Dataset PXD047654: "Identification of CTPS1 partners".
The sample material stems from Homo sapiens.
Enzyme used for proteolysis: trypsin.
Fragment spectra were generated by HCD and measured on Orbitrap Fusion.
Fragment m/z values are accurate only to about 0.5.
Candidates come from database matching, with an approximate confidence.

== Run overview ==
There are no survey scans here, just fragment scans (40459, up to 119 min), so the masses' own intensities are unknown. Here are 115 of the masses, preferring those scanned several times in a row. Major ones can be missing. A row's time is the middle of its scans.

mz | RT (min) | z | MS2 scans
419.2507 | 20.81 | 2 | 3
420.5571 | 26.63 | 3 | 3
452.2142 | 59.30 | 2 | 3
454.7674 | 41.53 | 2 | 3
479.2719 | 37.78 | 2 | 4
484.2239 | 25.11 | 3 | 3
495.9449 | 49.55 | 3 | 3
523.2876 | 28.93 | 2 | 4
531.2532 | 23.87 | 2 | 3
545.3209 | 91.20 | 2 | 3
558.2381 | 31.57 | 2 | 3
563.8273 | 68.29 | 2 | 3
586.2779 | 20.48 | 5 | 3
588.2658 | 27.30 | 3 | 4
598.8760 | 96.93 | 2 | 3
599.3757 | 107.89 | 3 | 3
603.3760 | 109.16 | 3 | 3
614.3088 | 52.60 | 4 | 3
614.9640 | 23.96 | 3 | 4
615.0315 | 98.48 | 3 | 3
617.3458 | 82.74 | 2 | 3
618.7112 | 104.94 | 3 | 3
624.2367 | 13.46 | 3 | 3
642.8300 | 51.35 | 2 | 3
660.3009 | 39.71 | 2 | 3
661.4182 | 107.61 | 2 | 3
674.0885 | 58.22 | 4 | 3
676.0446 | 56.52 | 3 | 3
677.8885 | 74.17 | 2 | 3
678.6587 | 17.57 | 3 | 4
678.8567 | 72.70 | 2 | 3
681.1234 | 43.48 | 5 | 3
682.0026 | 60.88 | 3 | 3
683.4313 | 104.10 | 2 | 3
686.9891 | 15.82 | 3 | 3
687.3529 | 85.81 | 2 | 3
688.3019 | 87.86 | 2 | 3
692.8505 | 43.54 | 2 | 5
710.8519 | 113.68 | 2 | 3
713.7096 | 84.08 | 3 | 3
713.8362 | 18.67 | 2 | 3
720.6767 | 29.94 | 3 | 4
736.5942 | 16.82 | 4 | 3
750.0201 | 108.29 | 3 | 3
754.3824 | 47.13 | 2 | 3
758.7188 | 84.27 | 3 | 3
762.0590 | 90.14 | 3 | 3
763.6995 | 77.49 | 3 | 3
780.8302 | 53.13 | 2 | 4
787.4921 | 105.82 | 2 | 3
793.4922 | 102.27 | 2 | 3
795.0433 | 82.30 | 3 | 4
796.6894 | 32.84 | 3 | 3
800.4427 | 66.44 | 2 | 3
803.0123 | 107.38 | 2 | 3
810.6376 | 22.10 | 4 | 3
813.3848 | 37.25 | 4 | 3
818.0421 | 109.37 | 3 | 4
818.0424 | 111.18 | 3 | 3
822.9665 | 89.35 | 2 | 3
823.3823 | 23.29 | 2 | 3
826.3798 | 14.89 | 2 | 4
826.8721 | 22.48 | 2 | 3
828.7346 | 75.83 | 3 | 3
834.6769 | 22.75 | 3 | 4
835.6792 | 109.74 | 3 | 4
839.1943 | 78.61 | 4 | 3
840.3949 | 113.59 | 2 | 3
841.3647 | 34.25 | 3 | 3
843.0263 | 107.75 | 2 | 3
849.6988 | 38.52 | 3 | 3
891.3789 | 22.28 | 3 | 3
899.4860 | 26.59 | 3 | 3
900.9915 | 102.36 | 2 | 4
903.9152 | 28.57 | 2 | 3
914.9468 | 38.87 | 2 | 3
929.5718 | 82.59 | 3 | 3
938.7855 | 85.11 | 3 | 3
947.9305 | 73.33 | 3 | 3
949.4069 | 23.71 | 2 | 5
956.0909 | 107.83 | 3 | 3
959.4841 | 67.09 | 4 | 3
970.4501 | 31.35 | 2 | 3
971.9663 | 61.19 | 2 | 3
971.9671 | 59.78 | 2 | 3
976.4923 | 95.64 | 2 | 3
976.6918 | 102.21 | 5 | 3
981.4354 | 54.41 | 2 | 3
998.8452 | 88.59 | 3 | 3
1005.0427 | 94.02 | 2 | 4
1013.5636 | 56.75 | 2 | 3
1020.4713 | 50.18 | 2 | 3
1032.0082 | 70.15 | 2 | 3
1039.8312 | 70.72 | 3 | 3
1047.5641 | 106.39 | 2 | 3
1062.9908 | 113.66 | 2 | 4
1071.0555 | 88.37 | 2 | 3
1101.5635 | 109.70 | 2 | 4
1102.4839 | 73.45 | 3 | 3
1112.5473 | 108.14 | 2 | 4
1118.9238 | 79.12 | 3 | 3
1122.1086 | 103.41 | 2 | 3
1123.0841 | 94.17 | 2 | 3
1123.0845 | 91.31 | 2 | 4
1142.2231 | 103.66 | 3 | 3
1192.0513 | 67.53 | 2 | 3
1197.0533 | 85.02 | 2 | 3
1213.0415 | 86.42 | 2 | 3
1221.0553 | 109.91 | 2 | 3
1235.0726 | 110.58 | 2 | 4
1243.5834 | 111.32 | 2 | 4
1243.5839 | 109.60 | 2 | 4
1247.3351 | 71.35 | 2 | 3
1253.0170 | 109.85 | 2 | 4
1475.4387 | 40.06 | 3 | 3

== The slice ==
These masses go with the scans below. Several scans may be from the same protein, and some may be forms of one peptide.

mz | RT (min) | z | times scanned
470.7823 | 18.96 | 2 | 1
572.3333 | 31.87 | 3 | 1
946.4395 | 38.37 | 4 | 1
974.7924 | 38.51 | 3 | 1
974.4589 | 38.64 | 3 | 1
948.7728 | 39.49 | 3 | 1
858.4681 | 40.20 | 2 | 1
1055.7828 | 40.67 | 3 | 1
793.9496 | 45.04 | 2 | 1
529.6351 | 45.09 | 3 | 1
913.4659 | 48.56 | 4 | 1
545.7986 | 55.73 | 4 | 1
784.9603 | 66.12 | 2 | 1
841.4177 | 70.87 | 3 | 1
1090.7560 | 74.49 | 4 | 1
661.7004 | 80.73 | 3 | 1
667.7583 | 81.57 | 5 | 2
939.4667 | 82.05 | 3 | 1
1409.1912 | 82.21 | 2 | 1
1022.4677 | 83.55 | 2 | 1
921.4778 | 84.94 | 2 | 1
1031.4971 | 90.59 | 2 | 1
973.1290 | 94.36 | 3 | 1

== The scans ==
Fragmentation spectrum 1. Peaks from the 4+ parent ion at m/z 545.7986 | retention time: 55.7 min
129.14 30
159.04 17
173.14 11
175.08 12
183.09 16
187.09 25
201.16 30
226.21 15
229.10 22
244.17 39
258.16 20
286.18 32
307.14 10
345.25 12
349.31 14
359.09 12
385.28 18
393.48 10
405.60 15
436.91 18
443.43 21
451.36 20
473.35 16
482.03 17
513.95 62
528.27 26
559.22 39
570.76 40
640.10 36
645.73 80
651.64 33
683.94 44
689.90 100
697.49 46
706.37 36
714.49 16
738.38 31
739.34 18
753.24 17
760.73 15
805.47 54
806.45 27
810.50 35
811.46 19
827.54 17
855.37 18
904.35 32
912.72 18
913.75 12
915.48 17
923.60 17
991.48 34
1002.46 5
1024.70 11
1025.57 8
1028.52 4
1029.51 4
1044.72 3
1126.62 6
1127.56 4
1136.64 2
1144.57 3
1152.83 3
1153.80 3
Annotation:
m/z 244.17: y2 +PK
m/z 345.25: y3 +T
m/z 173.14: y3^2+
m/z 473.35: y4 +K
m/z 697.49: y6 +SH
m/z 349.31: y6^2+
m/z 810.50: y7 +L
m/z 923.60: y8 +L
m/z 1024.70: y9 +T
m/z 1152.83: y10 +Q
m/z 855.37: y14^2+
m/z 912.72: y15^2+ +D
m/z 651.64: y16^3+ +Q
m/z 689.90: y17^3+ +D
m/z 229.10: b2 +LD
m/z 915.48: b7
m/z 1028.52: b8 +I
m/z 129.14: y1-H2O
m/z 226.21: y2-H2O
m/z 201.16: a2
m/z 159.04: Imm-W
m/z 811.46: y7 isotope
m/z 1025.57: y9 isotope
m/z 1153.80: y10 isotope
Peptide: LDQDWKEIQTLLSHKTPK
Confidence: confident, 99%
From: Nucleolar protein 14 (NOP14, P78316)

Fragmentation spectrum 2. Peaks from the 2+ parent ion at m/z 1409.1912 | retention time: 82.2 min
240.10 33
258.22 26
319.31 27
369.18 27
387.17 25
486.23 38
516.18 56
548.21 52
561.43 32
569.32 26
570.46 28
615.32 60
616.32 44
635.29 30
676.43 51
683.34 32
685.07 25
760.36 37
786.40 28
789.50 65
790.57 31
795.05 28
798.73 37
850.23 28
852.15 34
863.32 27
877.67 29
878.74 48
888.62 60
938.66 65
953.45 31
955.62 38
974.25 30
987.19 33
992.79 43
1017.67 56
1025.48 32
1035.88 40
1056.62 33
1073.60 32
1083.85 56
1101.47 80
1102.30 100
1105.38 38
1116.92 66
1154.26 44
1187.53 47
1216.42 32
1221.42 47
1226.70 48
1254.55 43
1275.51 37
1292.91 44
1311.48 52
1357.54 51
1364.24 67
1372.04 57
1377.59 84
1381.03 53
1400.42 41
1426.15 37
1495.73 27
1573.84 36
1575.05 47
Annotation:
m/z 319.31: y3 +DGK
m/z 548.21: y5 +ND
m/z 676.43: y6 +K
m/z 789.50: y7 +I
m/z 888.62: y8 +V
m/z 1017.67: y9 +E
m/z 1573.84: y14
m/z 486.23: b4
m/z 615.32: b5 +E
m/z 790.57: y7 isotope
Peptide: VEEQEPELTSTPNFVVEVIKNDDGK selected as M+1
Confidence: doubtful, 30%
Alternative assignments: VEEQ(deam)EPELTSTPNFVVEVIKNDDGK - doubtful, 20%; VEEQEPELTSTPN(deam)FVVEVIKNDDGK - doubtful, 10%
From: Complement component 1 Q subcomponent-binding protein, mitochondrial (C1QBP, Q07021), if the peptide is right

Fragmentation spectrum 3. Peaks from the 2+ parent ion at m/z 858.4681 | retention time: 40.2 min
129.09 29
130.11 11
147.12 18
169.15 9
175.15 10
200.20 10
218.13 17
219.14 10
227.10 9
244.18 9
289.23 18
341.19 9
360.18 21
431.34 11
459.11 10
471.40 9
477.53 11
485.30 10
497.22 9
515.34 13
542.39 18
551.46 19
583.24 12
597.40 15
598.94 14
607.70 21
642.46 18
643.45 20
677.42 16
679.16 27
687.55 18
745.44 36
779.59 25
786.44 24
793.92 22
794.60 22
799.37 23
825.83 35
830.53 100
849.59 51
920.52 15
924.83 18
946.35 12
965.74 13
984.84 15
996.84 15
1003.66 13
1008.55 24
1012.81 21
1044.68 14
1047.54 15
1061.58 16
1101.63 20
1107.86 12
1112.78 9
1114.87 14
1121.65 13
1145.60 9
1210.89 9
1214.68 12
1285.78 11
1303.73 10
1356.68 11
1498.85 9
Annotation:
m/z 147.12: y1 +K
m/z 218.13: y2 +A
m/z 289.23: y3 +A
m/z 360.18: y4 +A
m/z 431.34: y5 +A
m/z 793.92: y17^2+
m/z 1044.68: b10
m/z 1101.63: b11 +G
m/z 551.46: b11^2+
m/z 1214.68: b12 +L
m/z 1285.78: b13 +A
m/z 643.45: b13^2+
m/z 1356.68: b14 +A
m/z 1498.85: b16 +AA
m/z 129.09: y1-H2O
m/z 200.20: y2-H2O
m/z 485.30: y6-NH3
m/z 169.15: b2-H2O
m/z 515.34: a5
m/z 786.44: a8
m/z 597.40: y7-H2O or b6-NH3
m/z 849.59: precursor-H2O^2+
Peptide: EGTRVASIETGLAAAAAK
Confidence: confident, 98%
From: Histone lysine demethylase PHF8 (PHF8, Q9UPP1) (or a close relative)

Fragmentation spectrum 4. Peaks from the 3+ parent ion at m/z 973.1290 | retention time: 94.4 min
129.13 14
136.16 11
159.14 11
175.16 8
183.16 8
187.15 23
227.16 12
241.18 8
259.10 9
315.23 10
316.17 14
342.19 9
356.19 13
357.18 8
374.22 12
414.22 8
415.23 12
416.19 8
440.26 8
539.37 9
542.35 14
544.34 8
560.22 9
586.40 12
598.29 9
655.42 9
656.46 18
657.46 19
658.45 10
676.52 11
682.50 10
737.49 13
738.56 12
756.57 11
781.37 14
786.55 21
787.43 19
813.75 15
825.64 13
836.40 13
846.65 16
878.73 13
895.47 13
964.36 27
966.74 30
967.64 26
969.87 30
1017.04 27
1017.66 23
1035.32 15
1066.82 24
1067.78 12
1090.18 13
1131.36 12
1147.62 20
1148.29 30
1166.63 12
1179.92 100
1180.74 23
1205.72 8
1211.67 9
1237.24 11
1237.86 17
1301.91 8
Annotation:
m/z 374.22: y3 +NIK
m/z 1017.04: y17^2+
m/z 1066.82: y18^2+ +V
m/z 1131.36: y19^2+ +E
m/z 1179.92: y20^2+ +P
m/z 1237.24: y21^2+ +D
m/z 1301.91: y22^2+ +E
m/z 187.15: b2 +GE
m/z 316.17: b3 +E
m/z 560.22: b5 +ED
m/z 657.46: b6 +P
m/z 786.55: b7 +E
m/z 129.13: y1-H2O
m/z 542.35: b5-H2O
m/z 159.14: a2
m/z 658.45: b6 isotope
Peptide: GEEEDPEVNVEM(ox)SLQDEIQRVTNIK
Confidence: fairly confident, 90%
From: WD repeat-containing protein 3 (WDR3, Q9UNX4)

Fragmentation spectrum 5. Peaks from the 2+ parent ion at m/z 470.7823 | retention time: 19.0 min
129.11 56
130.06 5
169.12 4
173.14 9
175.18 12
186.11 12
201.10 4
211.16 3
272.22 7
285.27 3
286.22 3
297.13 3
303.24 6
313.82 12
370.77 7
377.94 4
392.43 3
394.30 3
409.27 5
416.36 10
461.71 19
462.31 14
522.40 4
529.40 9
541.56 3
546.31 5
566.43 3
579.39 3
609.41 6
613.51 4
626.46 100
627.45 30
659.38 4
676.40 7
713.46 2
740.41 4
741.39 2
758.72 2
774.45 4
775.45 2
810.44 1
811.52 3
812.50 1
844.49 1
Annotation:
m/z 175.18: y1 +R
m/z 303.24: y2 +K
m/z 626.46: y5 +EPP
m/z 313.82: y5^2+
m/z 285.27: y2-H2O
m/z 286.22: y2-NH3
m/z 609.41: y5-NH3
m/z 297.13: b3-H2O
m/z 416.36: a4
m/z 461.71: precursor-H2O^2+
m/z 627.45: y5 isotope
Peptide: KSVEPPKR
Confidence: tentative, 40%
Alternative assignments: KSVPEPKR - doubtful, 5%
Two adjacent residues could be the other way round.
From: Zinc finger protein 652 (ZNF652, Q9Y2D9), if the peptide is right

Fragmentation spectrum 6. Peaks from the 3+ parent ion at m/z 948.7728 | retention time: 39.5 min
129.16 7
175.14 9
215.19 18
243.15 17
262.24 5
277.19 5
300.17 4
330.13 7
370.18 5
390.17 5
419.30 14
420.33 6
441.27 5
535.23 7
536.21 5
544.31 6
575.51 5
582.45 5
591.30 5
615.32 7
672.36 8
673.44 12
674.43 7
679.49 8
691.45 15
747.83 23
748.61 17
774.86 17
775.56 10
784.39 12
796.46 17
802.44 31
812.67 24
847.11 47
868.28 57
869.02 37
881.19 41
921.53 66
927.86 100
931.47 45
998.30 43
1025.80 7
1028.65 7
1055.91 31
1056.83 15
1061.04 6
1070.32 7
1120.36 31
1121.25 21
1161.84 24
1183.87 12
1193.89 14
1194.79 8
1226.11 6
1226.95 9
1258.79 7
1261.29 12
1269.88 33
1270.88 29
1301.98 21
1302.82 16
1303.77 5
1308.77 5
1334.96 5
Annotation:
m/z 175.14: y1 +R
m/z 419.30: y3 +LM
m/z 931.47: y7
m/z 615.32: y10^2+ +ANL
m/z 679.49: y11^2+ +Q
m/z 747.83: y12^2+ +H
m/z 812.67: y13^2+ +E
m/z 881.19: y14^2+ +H
m/z 998.30: y16^2+ +AY
m/z 1055.91: y17^2+ +D
m/z 1120.36: y18^2+ +E
m/z 1193.89: y19^2+ +M(ox)
m/z 796.46: y19^3+
m/z 1301.98: y21^2+ +SE
m/z 868.28: y21^3+
m/z 243.15: b2 +LE
m/z 330.13: b3 +S
m/z 921.53: b8
m/z 1269.88: b21^2+
m/z 847.11: b21^3+
m/z 441.27: b4-H2O
m/z 1261.29: b21-H2O^2+
m/z 215.19: a2
Peptide: LESEM(ox)EDAYHEHQANLLRQDLMR
Confidence: confident, 99%
From: Splicing factor, proline- and glutamine-rich (SFPQ, P23246)

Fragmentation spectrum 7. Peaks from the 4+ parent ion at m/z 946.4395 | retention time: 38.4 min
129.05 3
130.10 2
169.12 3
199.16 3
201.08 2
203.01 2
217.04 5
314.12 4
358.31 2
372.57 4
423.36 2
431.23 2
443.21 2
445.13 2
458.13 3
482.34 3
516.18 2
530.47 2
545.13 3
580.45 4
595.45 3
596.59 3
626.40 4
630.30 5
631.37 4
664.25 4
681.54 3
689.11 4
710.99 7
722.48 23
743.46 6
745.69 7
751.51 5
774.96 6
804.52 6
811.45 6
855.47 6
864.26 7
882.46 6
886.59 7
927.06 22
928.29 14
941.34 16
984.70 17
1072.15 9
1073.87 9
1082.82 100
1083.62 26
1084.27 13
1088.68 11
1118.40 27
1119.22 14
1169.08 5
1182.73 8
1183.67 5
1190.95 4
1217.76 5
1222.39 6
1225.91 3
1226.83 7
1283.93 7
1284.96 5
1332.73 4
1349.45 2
Annotation:
m/z 811.45: y7
m/z 927.06: y16^2+
m/z 984.70: y17^2+ +D
m/z 1082.82: y19^2+ +PV
m/z 722.48: y19^3+
m/z 1118.40: y20^2+ +A
m/z 1182.73: y21^2+ +E
m/z 129.05: b2^2+ +KQ
m/z 516.18: b5 +SAT
m/z 630.30: b6 +N
m/z 743.46: b7 +L
m/z 1088.68: b10 +ESE
m/z 1332.73: b12 +ED
m/z 774.96: b14^2+ +SE
m/z 664.25: y6-H2O
m/z 855.47: b8-NH3
m/z 941.34: b9-H2O
m/z 1073.87: y19-H2O^2+ or y19-NH3^2+
Peptide: KQSATNLESEEDSEAPVDSTLNNNRNQEFVSSSR
Confidence: fairly confident, 90%
From: Glutamine and serine-rich protein 1 (QSER1, Q2KHR3)

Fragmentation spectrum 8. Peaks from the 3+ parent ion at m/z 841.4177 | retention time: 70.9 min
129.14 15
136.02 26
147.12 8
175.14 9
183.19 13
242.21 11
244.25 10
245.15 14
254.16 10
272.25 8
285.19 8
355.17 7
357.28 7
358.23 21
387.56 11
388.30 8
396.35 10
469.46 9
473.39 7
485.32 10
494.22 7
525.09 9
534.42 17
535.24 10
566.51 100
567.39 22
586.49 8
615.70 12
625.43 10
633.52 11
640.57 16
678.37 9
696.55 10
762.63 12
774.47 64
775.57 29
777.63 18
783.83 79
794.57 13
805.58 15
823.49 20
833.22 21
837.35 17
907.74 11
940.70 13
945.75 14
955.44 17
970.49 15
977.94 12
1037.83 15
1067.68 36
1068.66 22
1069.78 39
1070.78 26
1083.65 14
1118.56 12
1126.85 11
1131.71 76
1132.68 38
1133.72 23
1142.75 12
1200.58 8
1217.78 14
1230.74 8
Annotation:
m/z 774.47: y7
m/z 1131.71: y10 +PM(ox)L
m/z 566.51: y10^2+
m/z 1230.74: y11 +V
m/z 805.58: y14^2+ +SEY
m/z 1069.78: y19^2+
m/z 783.83: y21^3+ +PL
m/z 272.25: b3 +SSP
m/z 696.55: b13^2+
m/z 254.16: b3-H2O
m/z 147.12: a2
m/z 244.25: a3
m/z 357.28: a4
m/z 175.14: y1 or b2
m/z 136.02: Imm-Y
m/z 775.57: y7 isotope
m/z 1132.68: y10 isotope
Peptide: SSPLGQNDNSEYVPM(ox)LPGKFLGR
Confidence: fairly confident, 90%
From: Insulin receptor substrate 4 (IRS4, O14654)

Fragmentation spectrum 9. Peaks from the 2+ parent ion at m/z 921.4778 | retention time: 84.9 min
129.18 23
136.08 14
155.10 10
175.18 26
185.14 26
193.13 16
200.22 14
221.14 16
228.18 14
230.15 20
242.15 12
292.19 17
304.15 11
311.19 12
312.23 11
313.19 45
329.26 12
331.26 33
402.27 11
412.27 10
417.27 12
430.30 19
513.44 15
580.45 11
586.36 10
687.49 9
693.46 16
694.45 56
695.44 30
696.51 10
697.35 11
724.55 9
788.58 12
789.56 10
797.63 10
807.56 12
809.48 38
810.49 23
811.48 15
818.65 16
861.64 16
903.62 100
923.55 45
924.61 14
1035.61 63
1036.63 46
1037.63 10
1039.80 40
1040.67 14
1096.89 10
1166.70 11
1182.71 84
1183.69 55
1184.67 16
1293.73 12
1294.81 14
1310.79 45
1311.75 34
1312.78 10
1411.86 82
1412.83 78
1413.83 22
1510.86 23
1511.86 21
Annotation:
m/z 304.15: y2 +ER
m/z 417.27: y3 +I
m/z 580.45: y4 +Y
m/z 694.45: y5 +N
m/z 809.48: y6 +D
m/z 1035.61: y8 +IL
m/z 1182.71: y9 +F
m/z 1310.79: y10 +Q
m/z 1411.86: y11 +T
m/z 1510.86: y12 +V
m/z 331.26: b3 +TTQ
m/z 430.30: b4 +V
m/z 1293.73: y10-NH3
m/z 861.64: y14-H2O^2+
m/z 185.14: b2-H2O
m/z 313.19: b3-H2O
m/z 412.27: b4-H2O
m/z 513.44: b5-H2O
m/z 402.27: a4
m/z 175.18: y1 or a2
m/z 136.08: Imm-Y
m/z 695.44: y5 isotope
m/z 810.49: y6 isotope
m/z 1036.63: y8 isotope
m/z 1183.69: y9 isotope
m/z 1311.75: y10 isotope
m/z 1412.83: y11 isotope
m/z 1511.86: y12 isotope
Peptide: TTQVTQFILDNYIER selected as M+1
Confidence: fairly confident, 90%
From: ATP-dependent DNA/RNA helicase DHX36 (DHX36, Q9H2U1)

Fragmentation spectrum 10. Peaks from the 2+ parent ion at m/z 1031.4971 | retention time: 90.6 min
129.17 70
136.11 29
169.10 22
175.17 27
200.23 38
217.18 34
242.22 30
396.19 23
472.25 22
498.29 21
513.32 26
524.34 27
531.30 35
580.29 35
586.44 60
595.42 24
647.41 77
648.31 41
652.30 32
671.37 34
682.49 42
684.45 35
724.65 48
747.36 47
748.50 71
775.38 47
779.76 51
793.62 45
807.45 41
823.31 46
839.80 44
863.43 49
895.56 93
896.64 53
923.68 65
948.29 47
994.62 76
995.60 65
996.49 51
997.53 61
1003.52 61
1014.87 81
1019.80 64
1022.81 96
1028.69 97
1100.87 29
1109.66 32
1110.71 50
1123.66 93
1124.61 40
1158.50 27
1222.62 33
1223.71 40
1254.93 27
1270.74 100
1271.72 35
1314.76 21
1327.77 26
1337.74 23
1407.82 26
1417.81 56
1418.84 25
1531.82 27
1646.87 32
Annotation:
m/z 175.17: y1 +R
m/z 647.41: y5
m/z 748.50: y6 +T
m/z 895.56: y7 +F
m/z 994.62: y8 +V
m/z 1123.66: y9 +E
m/z 1270.74: y10 +F
m/z 1417.81: y11 +F
m/z 1531.82: y12 +N
m/z 1646.87: y13 +D
m/z 923.68: y15^2+ +AK
m/z 217.18: b2 +SE
m/z 531.30: b5 +AKD
m/z 1314.76: b11
m/z 513.32: b5-H2O
m/z 775.38: b7-NH3
m/z 1022.81: precursor-H2O^2+
m/z 648.31: y5 isotope
m/z 896.64: y7 isotope
m/z 1124.61: y9 isotope
m/z 1271.72: y10 isotope
m/z 1418.84: y11 isotope
Peptide: SEAKDNFFEVFTPVFER
Confidence: confident, 99%
From: DnaJ homolog subfamily C member 2 (DNAJC2, Q99543)

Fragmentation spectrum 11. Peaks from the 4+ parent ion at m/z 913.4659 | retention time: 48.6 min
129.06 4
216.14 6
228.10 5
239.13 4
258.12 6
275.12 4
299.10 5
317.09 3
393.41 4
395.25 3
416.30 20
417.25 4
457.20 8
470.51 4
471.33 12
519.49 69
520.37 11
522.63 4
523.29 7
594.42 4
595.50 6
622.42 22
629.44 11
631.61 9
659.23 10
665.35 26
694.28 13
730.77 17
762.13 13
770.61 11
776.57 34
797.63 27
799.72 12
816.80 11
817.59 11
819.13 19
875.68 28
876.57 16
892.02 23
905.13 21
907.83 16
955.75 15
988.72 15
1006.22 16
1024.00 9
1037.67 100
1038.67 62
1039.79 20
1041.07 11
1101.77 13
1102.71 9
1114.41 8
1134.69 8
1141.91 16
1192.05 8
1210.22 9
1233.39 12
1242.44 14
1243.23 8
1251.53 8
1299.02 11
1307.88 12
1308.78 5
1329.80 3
Annotation:
m/z 416.30: y4
m/z 258.12: y5^2+ +V
m/z 1037.67: y10
m/z 519.49: y10^2+
m/z 1134.69: y22^2+
m/z 228.10: b2 +VQ
m/z 797.63: b15^2+
m/z 905.13: b17^2+ +SQ
m/z 955.75: b18^2+ +T
m/z 1006.22: b19^2+ +T
m/z 776.57: b22^3+ +SQT
m/z 1251.53: b24^2+ +SS
m/z 1307.88: b25^2+ +I
m/z 129.06: y1-H2O
m/z 629.44: a6
m/z 417.25: y4 isotope
m/z 1038.67: y10 isotope
Peptide: VQEGKDSAHLM(ox)NGPISQTTSQTSSIPPLSQVPATK
Confidence: fairly confident, 90%
From: La-related protein 4B (LARP4B, Q92615)

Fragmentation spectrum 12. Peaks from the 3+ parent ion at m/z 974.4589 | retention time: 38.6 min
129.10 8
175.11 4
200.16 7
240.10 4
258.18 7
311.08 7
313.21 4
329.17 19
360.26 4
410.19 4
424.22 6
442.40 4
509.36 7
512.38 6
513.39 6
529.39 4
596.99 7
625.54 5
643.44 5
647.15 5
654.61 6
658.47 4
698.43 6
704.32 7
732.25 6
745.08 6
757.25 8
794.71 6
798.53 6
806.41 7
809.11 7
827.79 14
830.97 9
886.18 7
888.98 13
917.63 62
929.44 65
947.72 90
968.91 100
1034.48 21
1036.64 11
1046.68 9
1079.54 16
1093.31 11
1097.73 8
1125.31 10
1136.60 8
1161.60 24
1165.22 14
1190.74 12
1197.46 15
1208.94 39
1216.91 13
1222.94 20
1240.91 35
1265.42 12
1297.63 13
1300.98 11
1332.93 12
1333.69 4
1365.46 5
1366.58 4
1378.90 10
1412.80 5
Annotation:
m/z 175.11: y1 +R
m/z 360.26: y3 +AN
m/z 596.99: y11^2+
m/z 1125.31: y20^2+
m/z 1197.46: y22^2+ +GS
m/z 798.53: y22^3+
m/z 1240.91: y23^2+ +S
m/z 827.79: y23^3+
m/z 1332.93: y25^2+ +AL
m/z 888.98: y25^3+
m/z 258.18: b2 +QE
m/z 329.17: b3 +A
m/z 442.40: b4 +L
m/z 529.39: b5 +S
m/z 240.10: b2-H2O
m/z 311.08: b3-H2O
m/z 424.22: b4-H2O
m/z 512.38: b5-NH3
m/z 1208.94: b23-H2O^2+ or b23-NH3^2+
Peptide: QEALSGSLADHEYTARPNAFGM(ox)AQANR
Confidence: fairly confident, 90%
From: Histone lysine demethylase PHF8 (PHF8, Q9UPP1)

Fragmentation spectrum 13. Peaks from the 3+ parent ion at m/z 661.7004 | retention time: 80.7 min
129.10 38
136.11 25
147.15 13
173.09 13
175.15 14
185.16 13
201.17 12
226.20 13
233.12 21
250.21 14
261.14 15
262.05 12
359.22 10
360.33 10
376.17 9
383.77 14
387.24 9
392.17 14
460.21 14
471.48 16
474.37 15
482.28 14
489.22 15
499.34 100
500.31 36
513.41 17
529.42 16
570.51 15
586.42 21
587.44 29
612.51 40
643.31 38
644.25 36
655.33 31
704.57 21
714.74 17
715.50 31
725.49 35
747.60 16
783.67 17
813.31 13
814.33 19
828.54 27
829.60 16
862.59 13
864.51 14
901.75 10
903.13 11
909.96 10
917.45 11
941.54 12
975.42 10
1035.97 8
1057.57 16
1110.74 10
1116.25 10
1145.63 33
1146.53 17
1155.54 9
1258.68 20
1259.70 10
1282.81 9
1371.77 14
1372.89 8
Annotation:
m/z 175.15: y1 +R
m/z 499.34: y5
m/z 612.51: y6 +I
m/z 725.49: y7 +L
m/z 1155.54: y11
m/z 387.24: b3 +RET
m/z 587.44: b5 +LS
m/z 715.50: b6 +Q
m/z 828.54: b7 +I
m/z 1145.63: b10 +SDD
m/z 1258.68: b11 +L
m/z 1371.77: b12 +L
m/z 129.10: a1
m/z 359.22: a3
m/z 482.28: b4-H2O or y5-NH3
m/z 829.60: b7 isotope
m/z 1146.53: b10 isotope
m/z 1259.70: b11 isotope
m/z 1372.89: b12 isotope
Peptide: RETLSQISDDLLIPGLGR
Confidence: confident, 99%
From: DENN domain-containing protein 1B (DENND1B, Q6P3S1)

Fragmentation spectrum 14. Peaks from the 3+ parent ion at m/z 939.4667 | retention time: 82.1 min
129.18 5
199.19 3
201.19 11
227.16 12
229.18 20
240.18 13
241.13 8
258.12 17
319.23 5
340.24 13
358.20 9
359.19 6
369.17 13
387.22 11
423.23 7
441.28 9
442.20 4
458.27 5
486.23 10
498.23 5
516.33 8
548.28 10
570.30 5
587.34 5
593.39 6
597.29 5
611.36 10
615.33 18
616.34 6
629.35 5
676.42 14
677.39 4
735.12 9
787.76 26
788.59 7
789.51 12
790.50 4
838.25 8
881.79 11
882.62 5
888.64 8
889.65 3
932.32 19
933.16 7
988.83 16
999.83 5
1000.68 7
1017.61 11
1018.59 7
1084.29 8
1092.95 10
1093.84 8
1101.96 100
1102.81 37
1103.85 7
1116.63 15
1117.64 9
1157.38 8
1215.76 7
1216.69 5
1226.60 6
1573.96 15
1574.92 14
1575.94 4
Annotation:
m/z 319.23: y3 +DGK
m/z 548.28: y5 +ND
m/z 676.42: y6 +K
m/z 789.51: y7 +I
m/z 888.64: y8 +V
m/z 1017.61: y9 +E
m/z 1116.63: y10 +V
m/z 1215.76: y11 +V
m/z 1573.96: y14 +PNF
m/z 787.76: y14^2+
m/z 838.25: y15^2+ +T
m/z 881.79: y16^2+ +S
m/z 932.32: y17^2+ +T
m/z 988.83: y18^2+ +L
m/z 1101.96: y20^2+ +PE
m/z 735.12: y20^3+
m/z 229.18: b2 +VE
m/z 358.20: b3 +E
m/z 486.23: b4 +Q
m/z 615.33: b5 +E
m/z 129.18: y1-H2O
m/z 1157.38: y21-H2O^2+
m/z 340.24: b3-H2O
m/z 597.29: b5-H2O
m/z 1226.60: b11-NH3
m/z 201.19: a2
m/z 458.27: a4
m/z 587.34: a5
m/z 616.34: b5 isotope
m/z 677.39: y6 isotope
m/z 790.50: y7 isotope
m/z 889.65: y8 isotope
m/z 1018.59: y9 isotope
m/z 1117.64: y10 isotope
m/z 1216.69: y11 isotope
m/z 1574.92: y14 isotope
Peptide: VEEQEPELTSTPNFVVEVIKNDDGK
Confidence: confident, 99%
From: Complement component 1 Q subcomponent-binding protein, mitochondrial (C1QBP, Q07021)

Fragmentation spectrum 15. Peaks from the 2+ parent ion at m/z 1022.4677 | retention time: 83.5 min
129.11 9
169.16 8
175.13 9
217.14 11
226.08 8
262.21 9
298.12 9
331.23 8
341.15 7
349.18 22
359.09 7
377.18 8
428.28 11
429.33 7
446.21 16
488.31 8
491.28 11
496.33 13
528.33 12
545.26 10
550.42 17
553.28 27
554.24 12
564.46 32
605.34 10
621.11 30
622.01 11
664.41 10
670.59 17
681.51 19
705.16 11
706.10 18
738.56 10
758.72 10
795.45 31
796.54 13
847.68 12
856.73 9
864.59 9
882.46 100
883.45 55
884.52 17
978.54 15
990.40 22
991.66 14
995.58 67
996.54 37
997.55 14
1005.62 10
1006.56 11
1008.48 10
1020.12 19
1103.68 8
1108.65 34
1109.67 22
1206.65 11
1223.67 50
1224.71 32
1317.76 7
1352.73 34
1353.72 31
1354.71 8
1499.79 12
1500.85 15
Annotation:
m/z 175.13: y1 +R
m/z 262.21: y2 +S
m/z 349.18: y3 +S
m/z 496.33: y4 +F
m/z 553.28: y5 +G
m/z 681.51: y6 +Q
m/z 795.45: y7 +N
m/z 882.46: y8 +S
m/z 995.58: y9 +L
m/z 1108.65: y10 +L
m/z 1223.67: y11 +D
m/z 1352.73: y12 +E
m/z 1499.79: y13 +F
m/z 545.26: b5
m/z 331.23: y3-H2O
m/z 978.54: y9-NH3
m/z 1206.65: y11-NH3
m/z 169.16: b2-H2O
m/z 298.12: b3-H2O
m/z 528.33: b5-NH3
m/z 664.41: y6-NH3 or a6
m/z 554.24: y5 isotope
m/z 796.54: y7 isotope
m/z 883.45: y8 isotope
m/z 996.54: y9 isotope
m/z 1109.67: y10 isotope
m/z 1224.71: y11 isotope
m/z 1353.72: y12 isotope
Peptide: VSENDFEDLLSNQGFSSR
Confidence: confident, 99%
From: Cyclin-G-associated kinase (GAK, O14976)

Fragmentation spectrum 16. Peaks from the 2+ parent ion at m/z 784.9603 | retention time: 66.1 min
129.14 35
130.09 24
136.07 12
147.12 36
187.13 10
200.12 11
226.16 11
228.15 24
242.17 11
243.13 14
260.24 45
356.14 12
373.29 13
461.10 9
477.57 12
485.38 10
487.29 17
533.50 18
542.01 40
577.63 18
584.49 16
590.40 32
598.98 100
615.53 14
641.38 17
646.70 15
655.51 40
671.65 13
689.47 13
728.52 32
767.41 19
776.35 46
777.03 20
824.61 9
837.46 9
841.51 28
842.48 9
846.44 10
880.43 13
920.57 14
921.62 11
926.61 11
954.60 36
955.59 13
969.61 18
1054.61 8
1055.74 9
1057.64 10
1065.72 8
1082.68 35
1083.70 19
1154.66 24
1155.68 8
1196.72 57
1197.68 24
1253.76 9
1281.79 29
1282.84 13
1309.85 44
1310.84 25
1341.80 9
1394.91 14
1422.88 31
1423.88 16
Annotation:
m/z 147.12: y1 +K
m/z 260.24: y2 +L
m/z 373.29: y3 +L
m/z 487.29: y4 +N
m/z 615.53: y5 +Q
m/z 728.52: y6 +L
m/z 1341.80: y12
m/z 671.65: y12^2+
m/z 228.15: b2 +LN
m/z 954.60: b9
m/z 1082.68: b10 +Q
m/z 542.01: b10^2+
m/z 1196.72: b11 +N
m/z 598.98: b11^2+
m/z 1309.85: b12 +L
m/z 655.51: b12^2+
m/z 1422.88: b13 +L
m/z 129.14: y1-H2O
m/z 242.17: y2-H2O
m/z 824.61: y7-NH3
m/z 1253.76: y11-NH3
m/z 1065.72: b10-NH3
m/z 200.12: a2
m/z 926.61: a9
m/z 1054.61: a10
m/z 1281.79: a12
m/z 1394.91: a13
m/z 841.51: b8 or y7
m/z 776.35: precursor-H2O^2+
m/z 955.59: b9 isotope
m/z 1083.70: b10 isotope
m/z 1197.68: b11 isotope
m/z 1310.84: b12 isotope
m/z 1423.88: b13 isotope
Peptide: LNATGRDLLQNLLK
Confidence: confident, 99%
From: Cyclin-dependent kinase 5 (CDK5, Q00535)

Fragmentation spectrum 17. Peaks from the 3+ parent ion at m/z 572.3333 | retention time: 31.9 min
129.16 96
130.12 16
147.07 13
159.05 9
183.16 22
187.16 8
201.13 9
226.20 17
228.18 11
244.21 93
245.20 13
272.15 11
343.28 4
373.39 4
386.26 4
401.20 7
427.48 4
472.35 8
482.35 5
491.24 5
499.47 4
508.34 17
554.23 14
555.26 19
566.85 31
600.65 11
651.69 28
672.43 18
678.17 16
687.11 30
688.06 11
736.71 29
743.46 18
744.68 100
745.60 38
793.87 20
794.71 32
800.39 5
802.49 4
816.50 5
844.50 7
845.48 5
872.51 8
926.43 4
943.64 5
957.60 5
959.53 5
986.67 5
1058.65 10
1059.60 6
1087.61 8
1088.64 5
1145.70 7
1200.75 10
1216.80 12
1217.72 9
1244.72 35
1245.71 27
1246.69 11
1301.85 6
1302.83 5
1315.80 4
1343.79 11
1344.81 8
Annotation:
m/z 147.07: y1 +K
m/z 244.21: y2 +P
m/z 343.28: y3 +V
m/z 800.39: y7
m/z 986.67: y9 +SV
m/z 1087.61: y10 +T
m/z 1200.75: y11 +I
m/z 1301.85: y12 +T
m/z 651.69: y12^2+
m/z 744.68: y13^2+ +W
m/z 793.87: y14^2+ +V
m/z 228.18: b2 +KV
m/z 816.50: b7
m/z 687.11: b12^2+
m/z 736.71: b13^2+ +V
m/z 129.16: y1-H2O
m/z 226.20: y2-H2O
m/z 555.26: y5-H2O
m/z 678.17: b12-H2O^2+
m/z 386.26: a3
m/z 159.05: Imm-W
m/z 1088.64: y10 isotope
m/z 1302.83: y12 isotope
Peptide: KVWTITSVRAETVPK
Confidence: confident, 99%
From: Isoform Beta of Nucleolar and coiled-body phosphoprotein 1 (NOLC1, Q14978-2)

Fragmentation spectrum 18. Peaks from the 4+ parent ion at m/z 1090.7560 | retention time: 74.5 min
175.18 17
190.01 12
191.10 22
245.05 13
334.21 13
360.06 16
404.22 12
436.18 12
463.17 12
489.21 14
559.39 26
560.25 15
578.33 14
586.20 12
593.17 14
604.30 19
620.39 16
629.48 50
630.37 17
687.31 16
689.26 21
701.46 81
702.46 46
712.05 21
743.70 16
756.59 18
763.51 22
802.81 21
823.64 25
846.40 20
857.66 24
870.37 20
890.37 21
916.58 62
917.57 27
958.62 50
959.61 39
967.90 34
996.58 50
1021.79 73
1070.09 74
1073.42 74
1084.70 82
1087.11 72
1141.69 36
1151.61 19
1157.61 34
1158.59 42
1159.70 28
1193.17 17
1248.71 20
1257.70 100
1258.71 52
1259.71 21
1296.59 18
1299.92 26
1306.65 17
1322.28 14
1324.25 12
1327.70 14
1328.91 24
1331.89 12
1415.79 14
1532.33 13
Annotation:
m/z 958.62: y9
m/z 1257.70: y12 +PMA
m/z 629.48: y12^2+
m/z 1021.79: y29^3+
m/z 1141.69: y32^3+ +PYV
m/z 334.21: b3 +AFD
m/z 463.17: b4 +E
m/z 578.33: b5 +D
m/z 1296.59: b11
m/z 967.90: b17^2+
m/z 1158.59: b21^2+
m/z 689.26: b6-H2O
m/z 191.10: a2
m/z 959.61: y9 isotope
m/z 1258.71: y12 isotope
Peptide: AFDEDEDDPYVPMRPGVATPLVSSSDYM(ox)PMAPQNVSASKK selected as M+2
Confidence: leaning, 80%
Alternative assignments: AFDEDEDDPYVPM(ox)RPGVATPLVSSSDYMPMAPQNVSASKK selected as M+2 - doubtful, 5%
Same sequence; the site is what is uncertain.
From: Insulin receptor substrate 4 (IRS4, O14654)

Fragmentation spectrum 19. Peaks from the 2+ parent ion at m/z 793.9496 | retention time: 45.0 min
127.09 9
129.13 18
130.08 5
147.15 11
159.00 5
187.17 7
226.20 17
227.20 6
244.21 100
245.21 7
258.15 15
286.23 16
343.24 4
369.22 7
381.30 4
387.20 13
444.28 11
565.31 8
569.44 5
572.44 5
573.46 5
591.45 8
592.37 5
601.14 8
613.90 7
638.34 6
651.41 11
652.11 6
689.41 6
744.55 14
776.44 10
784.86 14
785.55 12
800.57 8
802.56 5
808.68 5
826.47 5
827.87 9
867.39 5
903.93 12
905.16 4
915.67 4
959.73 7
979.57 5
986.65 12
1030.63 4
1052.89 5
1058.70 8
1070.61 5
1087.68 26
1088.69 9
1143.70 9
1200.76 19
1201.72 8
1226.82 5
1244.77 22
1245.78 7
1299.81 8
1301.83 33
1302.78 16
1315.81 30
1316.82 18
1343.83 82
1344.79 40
Compared with scan 17, this peptide measures about 128.09 Da lighter. The peaks in common include that scan's y3, y7, y9, y10, y11, y12, y12^2+ and y13^2+.
Annotation:
m/z 147.15: y1 +K
m/z 244.21: y2 +P
m/z 343.24: y3 +V
m/z 444.28: y4 +T
m/z 800.57: y7 +RAE
m/z 986.65: y9 +SV
m/z 1087.68: y10 +T
m/z 1200.76: y11 +I
m/z 601.14: y11^2+
m/z 1301.83: y12 +T
m/z 651.41: y12^2+
m/z 744.55: y13^2+ +W
m/z 286.23: b2 +VW
m/z 387.20: b3 +T
m/z 1143.70: b10
m/z 1244.77: b11 +T
m/z 1343.83: b12 +V
m/z 129.13: y1-H2O
m/z 226.20: y2-H2O
m/z 1070.61: y10-NH3
m/z 369.22: b3-H2O
m/z 1226.82: b11-H2O
m/z 258.15: a2
m/z 915.67: a8
m/z 1315.81: a12
m/z 784.86: precursor-H2O^2+
m/z 1088.69: y10 isotope
m/z 1201.72: y11 isotope
m/z 1245.78: b11 isotope
m/z 1302.78: y12 isotope
m/z 1344.79: b12 isotope
Peptide: VWTITSVRAETVPK
Confidence: confident, 99%
From: Isoform Beta of Nucleolar and coiled-body phosphoprotein 1 (NOLC1, Q14978-2)

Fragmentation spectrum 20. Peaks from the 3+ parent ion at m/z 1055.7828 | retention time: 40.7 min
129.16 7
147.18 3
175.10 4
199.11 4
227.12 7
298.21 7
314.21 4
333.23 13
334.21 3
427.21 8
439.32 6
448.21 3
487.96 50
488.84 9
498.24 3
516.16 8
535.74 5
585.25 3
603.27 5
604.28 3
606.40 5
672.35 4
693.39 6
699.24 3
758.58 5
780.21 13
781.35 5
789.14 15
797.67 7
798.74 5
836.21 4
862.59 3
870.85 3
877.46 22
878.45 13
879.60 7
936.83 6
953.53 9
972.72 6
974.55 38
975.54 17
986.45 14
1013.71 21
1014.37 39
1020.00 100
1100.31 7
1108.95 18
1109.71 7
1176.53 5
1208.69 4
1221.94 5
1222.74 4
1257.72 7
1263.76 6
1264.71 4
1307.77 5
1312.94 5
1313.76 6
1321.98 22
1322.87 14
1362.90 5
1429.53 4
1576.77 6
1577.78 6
Annotation:
m/z 175.10: y1 +R
m/z 333.23: y3 +AS
m/z 448.21: y4 +D
m/z 606.40: y6 +SA
m/z 693.39: y7 +S
m/z 877.46: y9 +PS
m/z 439.32: y9^2+
m/z 974.55: y10 +P
m/z 487.96: y10^2+
m/z 1176.53: y12 +DS
m/z 1263.76: y13 +S
m/z 1576.77: y16 +PTD
m/z 789.14: y16^2+
m/z 953.53: y19^2+ +EAE
m/z 986.45: b21-H2O^2+
m/z 780.21: y8 or y16-H2O^2+
m/z 878.45: y9 isotope
m/z 975.54: y10 isotope
m/z 1264.71: y13 isotope
m/z 1577.78: y16 isotope
Peptide: PGSTAQYDAGAGSPEAEPTDSDSPPSSSADASR
Confidence: fairly confident, 90%
From: Cyclin-G-associated kinase (GAK, O14976)

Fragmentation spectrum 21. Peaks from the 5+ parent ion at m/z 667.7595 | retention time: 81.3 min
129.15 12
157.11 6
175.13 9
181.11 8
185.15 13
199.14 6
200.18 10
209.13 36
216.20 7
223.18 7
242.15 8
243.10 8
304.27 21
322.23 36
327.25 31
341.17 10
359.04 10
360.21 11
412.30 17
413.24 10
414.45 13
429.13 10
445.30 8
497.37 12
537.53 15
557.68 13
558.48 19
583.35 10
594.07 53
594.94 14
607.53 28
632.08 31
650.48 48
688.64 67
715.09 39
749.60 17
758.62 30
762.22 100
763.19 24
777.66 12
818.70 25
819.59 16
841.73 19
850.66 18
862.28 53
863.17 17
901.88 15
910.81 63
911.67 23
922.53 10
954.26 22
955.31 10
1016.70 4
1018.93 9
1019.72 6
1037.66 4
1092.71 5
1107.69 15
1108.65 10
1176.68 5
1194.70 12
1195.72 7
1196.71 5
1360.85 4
Annotation:
m/z 175.13: y1 +R
m/z 445.30: y4 +NGV
m/z 223.18: y4^2+
m/z 558.48: y5 +I
m/z 414.45: y7^2+ +RL
m/z 688.64: y12^2+
m/z 762.22: y13^2+ +F
m/z 818.70: y14^2+ +I
m/z 862.28: y15^2+ +S
m/z 910.81: y16^2+ +P
m/z 607.53: y16^3+
m/z 954.26: y17^2+ +S
m/z 1018.93: y18^2+ +E
m/z 209.13: b2 +HA
m/z 322.23: b3 +I
m/z 1016.70: b10
m/z 537.53: b11^2+ +G
m/z 594.07: b12^2+ +L
m/z 650.48: b13^2+ +L
m/z 715.09: b14^2+ +E
m/z 758.62: b15^2+ +S
m/z 850.66: b17^2+ +PS
m/z 1037.66: b20^2+ +IFN
m/z 157.11: y1-H2O
m/z 304.27: b3-H2O
m/z 749.60: b15-H2O^2+
m/z 841.73: b17-H2O^2+
m/z 181.11: a2
Peptide: HAIPSAERGPGLLESPSIFNFTADRLINGVR
Confidence: confident, 99%
From: La-related protein 4B (LARP4B, Q92615)

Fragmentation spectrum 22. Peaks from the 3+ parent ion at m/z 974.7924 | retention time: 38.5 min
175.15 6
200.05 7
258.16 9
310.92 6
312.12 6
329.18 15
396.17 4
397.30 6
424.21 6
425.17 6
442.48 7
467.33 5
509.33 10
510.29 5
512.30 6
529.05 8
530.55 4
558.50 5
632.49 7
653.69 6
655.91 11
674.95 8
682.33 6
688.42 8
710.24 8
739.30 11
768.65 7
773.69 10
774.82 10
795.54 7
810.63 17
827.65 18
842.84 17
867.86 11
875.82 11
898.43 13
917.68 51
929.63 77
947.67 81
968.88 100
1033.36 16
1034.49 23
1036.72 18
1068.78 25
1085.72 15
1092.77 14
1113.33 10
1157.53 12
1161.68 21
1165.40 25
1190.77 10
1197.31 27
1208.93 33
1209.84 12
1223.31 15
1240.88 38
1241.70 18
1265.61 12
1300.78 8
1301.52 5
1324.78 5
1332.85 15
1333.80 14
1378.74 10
Annotation:
m/z 175.15: y1 +R
m/z 674.95: y12^2+
m/z 710.24: y13^2+ +A
m/z 842.84: y15^2+ +YT
m/z 1033.36: y18^2+ +DHE
m/z 1068.78: y19^2+ +A
m/z 1197.31: y22^2+ +GSL
m/z 1240.88: y23^2+ +S
m/z 827.65: y23^3+
m/z 1332.85: y25^2+ +AL
m/z 258.16: b2 +QE
m/z 329.18: b3 +A
m/z 442.48: b4 +L
m/z 688.42: y6-H2O
m/z 424.21: b4-H2O
m/z 425.17: b4-NH3
m/z 512.30: b5-NH3
m/z 1208.93: b23-H2O^2+ or b23-NH3^2+
m/z 968.88: precursor-H2O^3+
Peptide: QEALSGSLADHEYTARPNAFGM(ox)AQANR selected as M+1
Confidence: fairly confident, 90%
From: Histone lysine demethylase PHF8 (PHF8, Q9UPP1)

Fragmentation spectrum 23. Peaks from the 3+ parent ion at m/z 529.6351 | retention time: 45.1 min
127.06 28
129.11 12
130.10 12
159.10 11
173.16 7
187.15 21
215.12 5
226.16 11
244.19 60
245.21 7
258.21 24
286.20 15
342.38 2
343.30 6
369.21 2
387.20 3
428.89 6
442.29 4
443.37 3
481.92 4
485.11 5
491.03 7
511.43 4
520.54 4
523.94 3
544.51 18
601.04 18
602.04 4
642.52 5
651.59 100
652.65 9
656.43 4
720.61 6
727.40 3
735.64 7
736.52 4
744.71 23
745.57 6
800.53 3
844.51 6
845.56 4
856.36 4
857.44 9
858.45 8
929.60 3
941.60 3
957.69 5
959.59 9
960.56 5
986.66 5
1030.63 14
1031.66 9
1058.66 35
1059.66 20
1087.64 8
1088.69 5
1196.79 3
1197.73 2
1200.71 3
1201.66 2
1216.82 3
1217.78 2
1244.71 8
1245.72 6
Same neutral mass as scan 19, at another charge and at about the same time. Shared peaks include that scan's y3, y7, y9, y10, y11, y11^2+, y12^2+ and y13^2+.
Annotation:
m/z 244.19: y2 +PK
m/z 343.30: y3 +V
m/z 800.53: y7
m/z 986.66: y9 +SV
m/z 1087.64: y10 +T
m/z 544.51: y10^2+
m/z 1200.71: y11 +I
m/z 601.04: y11^2+
m/z 651.59: y12^2+ +T
m/z 744.71: y13^2+ +W
m/z 286.20: b2 +VW
m/z 387.20: b3 +T
m/z 1244.71: b11
m/z 129.11: y1-H2O
m/z 130.10: y1-NH3
m/z 226.16: y2-H2O
m/z 642.52: y12-H2O^2+
m/z 369.21: b3-H2O
m/z 258.21: a2
m/z 159.10: Imm-W
m/z 1088.69: y10 isotope
m/z 1201.66: y11 isotope
m/z 1245.72: b11 isotope
Peptide: VWTITSVRAETVPK
Confidence: confident, 99%
From: Isoform Beta of Nucleolar and coiled-body phosphoprotein 1 (NOLC1, Q14978-2)

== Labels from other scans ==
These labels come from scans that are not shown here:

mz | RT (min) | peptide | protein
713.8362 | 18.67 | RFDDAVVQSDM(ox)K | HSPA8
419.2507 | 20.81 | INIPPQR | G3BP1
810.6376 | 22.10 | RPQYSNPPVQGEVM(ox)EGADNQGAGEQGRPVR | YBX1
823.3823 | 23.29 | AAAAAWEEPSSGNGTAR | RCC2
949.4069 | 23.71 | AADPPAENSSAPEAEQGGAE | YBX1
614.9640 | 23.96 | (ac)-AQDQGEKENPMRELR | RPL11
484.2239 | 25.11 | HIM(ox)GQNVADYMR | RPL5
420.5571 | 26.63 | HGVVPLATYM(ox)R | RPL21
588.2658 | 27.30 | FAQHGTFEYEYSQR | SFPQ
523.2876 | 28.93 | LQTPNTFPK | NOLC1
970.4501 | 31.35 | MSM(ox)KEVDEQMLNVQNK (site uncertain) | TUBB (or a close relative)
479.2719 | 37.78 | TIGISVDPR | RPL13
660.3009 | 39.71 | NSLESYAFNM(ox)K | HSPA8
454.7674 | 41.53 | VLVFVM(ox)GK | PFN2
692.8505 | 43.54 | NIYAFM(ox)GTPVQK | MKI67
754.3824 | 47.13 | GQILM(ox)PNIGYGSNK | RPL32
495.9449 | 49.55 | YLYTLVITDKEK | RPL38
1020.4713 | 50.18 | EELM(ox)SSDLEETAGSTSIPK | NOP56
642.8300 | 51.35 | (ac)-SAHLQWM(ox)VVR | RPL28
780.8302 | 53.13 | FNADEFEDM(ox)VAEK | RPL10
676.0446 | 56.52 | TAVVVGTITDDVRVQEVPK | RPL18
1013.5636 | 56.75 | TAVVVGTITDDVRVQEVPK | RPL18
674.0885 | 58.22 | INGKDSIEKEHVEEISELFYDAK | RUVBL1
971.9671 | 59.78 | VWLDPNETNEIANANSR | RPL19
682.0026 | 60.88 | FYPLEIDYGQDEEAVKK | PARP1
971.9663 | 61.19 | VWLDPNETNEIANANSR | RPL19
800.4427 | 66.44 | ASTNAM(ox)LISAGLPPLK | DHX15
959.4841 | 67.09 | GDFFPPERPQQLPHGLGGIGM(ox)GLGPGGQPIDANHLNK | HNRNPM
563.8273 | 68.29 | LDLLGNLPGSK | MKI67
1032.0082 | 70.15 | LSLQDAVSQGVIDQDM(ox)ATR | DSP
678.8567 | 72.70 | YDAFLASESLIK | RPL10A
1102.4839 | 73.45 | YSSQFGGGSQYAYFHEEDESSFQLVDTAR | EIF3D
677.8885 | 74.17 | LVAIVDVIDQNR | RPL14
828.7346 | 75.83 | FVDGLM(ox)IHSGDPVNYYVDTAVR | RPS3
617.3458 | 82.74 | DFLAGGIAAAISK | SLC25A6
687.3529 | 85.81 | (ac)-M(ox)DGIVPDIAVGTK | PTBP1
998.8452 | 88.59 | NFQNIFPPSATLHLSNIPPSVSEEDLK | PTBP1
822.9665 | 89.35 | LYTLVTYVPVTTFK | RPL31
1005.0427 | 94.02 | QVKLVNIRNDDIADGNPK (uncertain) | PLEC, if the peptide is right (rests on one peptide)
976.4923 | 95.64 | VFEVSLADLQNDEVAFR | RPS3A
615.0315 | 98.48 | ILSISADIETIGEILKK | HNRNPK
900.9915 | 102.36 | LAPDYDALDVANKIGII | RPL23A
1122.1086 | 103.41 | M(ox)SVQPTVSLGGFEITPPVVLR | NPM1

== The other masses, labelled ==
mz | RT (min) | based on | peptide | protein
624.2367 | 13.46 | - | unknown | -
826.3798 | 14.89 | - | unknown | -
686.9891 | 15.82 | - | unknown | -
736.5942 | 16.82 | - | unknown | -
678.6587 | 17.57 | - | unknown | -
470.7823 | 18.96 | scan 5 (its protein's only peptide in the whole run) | KSVEPPKR (only a guess) | ZNF652, if the peptide is right (rests on one peptide)
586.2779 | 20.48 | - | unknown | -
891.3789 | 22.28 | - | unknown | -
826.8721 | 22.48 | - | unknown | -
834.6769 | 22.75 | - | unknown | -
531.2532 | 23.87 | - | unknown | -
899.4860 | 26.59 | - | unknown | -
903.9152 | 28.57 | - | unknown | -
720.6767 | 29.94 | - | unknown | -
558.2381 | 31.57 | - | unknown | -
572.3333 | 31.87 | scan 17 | KVWTITSVRAETVPK | NOLC1
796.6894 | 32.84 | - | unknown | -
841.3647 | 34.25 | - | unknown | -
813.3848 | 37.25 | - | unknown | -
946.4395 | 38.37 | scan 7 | KQSATNLESEEDSEAPVDSTLNNNRNQEFVSSSR | QSER1
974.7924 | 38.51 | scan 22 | QEALSGSLADHEYTARPNAFGM(ox)AQANR selected as M+1 | PHF8
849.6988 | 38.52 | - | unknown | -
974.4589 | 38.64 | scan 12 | QEALSGSLADHEYTARPNAFGM(ox)AQANR | PHF8
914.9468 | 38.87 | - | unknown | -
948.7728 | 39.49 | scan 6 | LESEM(ox)EDAYHEHQANLLRQDLMR | SFPQ
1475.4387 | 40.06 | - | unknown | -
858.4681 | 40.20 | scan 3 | EGTRVASIETGLAAAAAK | PHF8 (or a close relative)
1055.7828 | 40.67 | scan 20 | PGSTAQYDAGAGSPEAEPTDSDSPPSSSADASR | GAK
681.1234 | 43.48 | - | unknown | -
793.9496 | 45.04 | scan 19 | VWTITSVRAETVPK | NOLC1
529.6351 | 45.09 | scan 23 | VWTITSVRAETVPK | NOLC1
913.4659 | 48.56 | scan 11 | VQEGKDSAHLM(ox)NGPISQTTSQTSSIPPLSQVPATK | LARP4B
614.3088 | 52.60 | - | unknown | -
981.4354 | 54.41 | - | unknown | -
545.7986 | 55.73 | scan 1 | LDQDWKEIQTLLSHKTPK | NOP14
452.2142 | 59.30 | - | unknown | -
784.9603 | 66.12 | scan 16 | LNATGRDLLQNLLK | CDK5
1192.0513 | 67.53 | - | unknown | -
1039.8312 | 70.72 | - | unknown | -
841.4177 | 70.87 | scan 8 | SSPLGQNDNSEYVPM(ox)LPGKFLGR | IRS4
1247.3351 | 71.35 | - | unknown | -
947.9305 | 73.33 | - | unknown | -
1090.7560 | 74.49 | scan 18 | AFDEDEDDPYVPMRPGVATPLVSSSDYM(ox)PMAPQNVSASKK selected as M+2 (site uncertain) | IRS4
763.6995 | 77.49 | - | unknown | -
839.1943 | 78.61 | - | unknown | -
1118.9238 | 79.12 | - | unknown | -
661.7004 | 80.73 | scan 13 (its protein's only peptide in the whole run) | RETLSQISDDLLIPGLGR | DENND1B (rests on one peptide)
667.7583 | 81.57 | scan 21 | HAIPSAERGPGLLESPSIFNFTADRLINGVR | LARP4B
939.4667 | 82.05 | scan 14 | VEEQEPELTSTPNFVVEVIKNDDGK | C1QBP
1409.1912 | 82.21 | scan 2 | VEEQEPELTSTPNFVVEVIKNDDGK selected as M+1 (only a guess) | C1QBP, if the peptide is right
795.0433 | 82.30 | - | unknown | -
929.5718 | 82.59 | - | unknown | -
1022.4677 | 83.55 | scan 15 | VSENDFEDLLSNQGFSSR | GAK
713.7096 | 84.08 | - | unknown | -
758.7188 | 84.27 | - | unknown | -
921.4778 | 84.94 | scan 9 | TTQVTQFILDNYIER selected as M+1 | DHX36
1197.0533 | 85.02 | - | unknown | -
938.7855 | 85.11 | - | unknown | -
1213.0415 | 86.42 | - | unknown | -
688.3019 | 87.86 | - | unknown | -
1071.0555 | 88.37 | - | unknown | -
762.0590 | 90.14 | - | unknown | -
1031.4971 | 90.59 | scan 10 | SEAKDNFFEVFTPVFER | DNAJC2
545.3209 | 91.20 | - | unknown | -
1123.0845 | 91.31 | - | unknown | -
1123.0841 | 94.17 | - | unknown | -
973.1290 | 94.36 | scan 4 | GEEEDPEVNVEM(ox)SLQDEIQRVTNIK | WDR3
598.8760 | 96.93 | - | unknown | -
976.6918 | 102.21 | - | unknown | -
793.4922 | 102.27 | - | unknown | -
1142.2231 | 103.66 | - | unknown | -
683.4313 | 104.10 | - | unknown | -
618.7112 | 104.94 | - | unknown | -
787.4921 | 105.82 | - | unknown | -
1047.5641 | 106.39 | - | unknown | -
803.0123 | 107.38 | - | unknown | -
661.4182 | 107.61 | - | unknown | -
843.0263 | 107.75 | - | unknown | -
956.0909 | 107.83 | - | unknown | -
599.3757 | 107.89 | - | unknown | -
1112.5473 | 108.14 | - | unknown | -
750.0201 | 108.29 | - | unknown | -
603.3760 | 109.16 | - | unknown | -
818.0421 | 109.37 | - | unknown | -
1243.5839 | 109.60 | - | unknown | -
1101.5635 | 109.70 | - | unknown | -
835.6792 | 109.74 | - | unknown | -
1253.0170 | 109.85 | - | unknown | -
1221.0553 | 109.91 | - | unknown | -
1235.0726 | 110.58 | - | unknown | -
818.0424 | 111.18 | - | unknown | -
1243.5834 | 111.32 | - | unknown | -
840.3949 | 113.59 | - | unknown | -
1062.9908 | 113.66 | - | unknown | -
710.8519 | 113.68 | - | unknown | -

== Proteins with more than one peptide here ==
- Scans 3, 12 and 22: 2 peptides of Histone lysine demethylase PHF8 (PHF8, Q9UPP1). These scans cover residues 898-915 and 978-1004 of its 1060 residues. 1 of the peptides could also come from a close relative.
- Scans 8 and 18: 2 peptides of Insulin receptor substrate 4 (IRS4, O14654). These scans cover residues 691-730 and 817-839 of its 1257 residues.
- Scans 11 and 21: 2 peptides of La-related protein 4B (LARP4B, Q92615). These scans cover residues 18-52 and 420-450 of its 738 residues.
- Scans 15 and 20: 2 peptides of Cyclin-G-associated kinase (GAK, O14976). These scans cover residues 758-790 and 1175-1192 of its 1311 residues.
- Scans 17, 19 and 23: 2 peptides of Isoform Beta of Nucleolar and coiled-body phosphoprotein 1 (NOLC1, Q14978-2). These scans cover residues 241-255 of its 709 residues.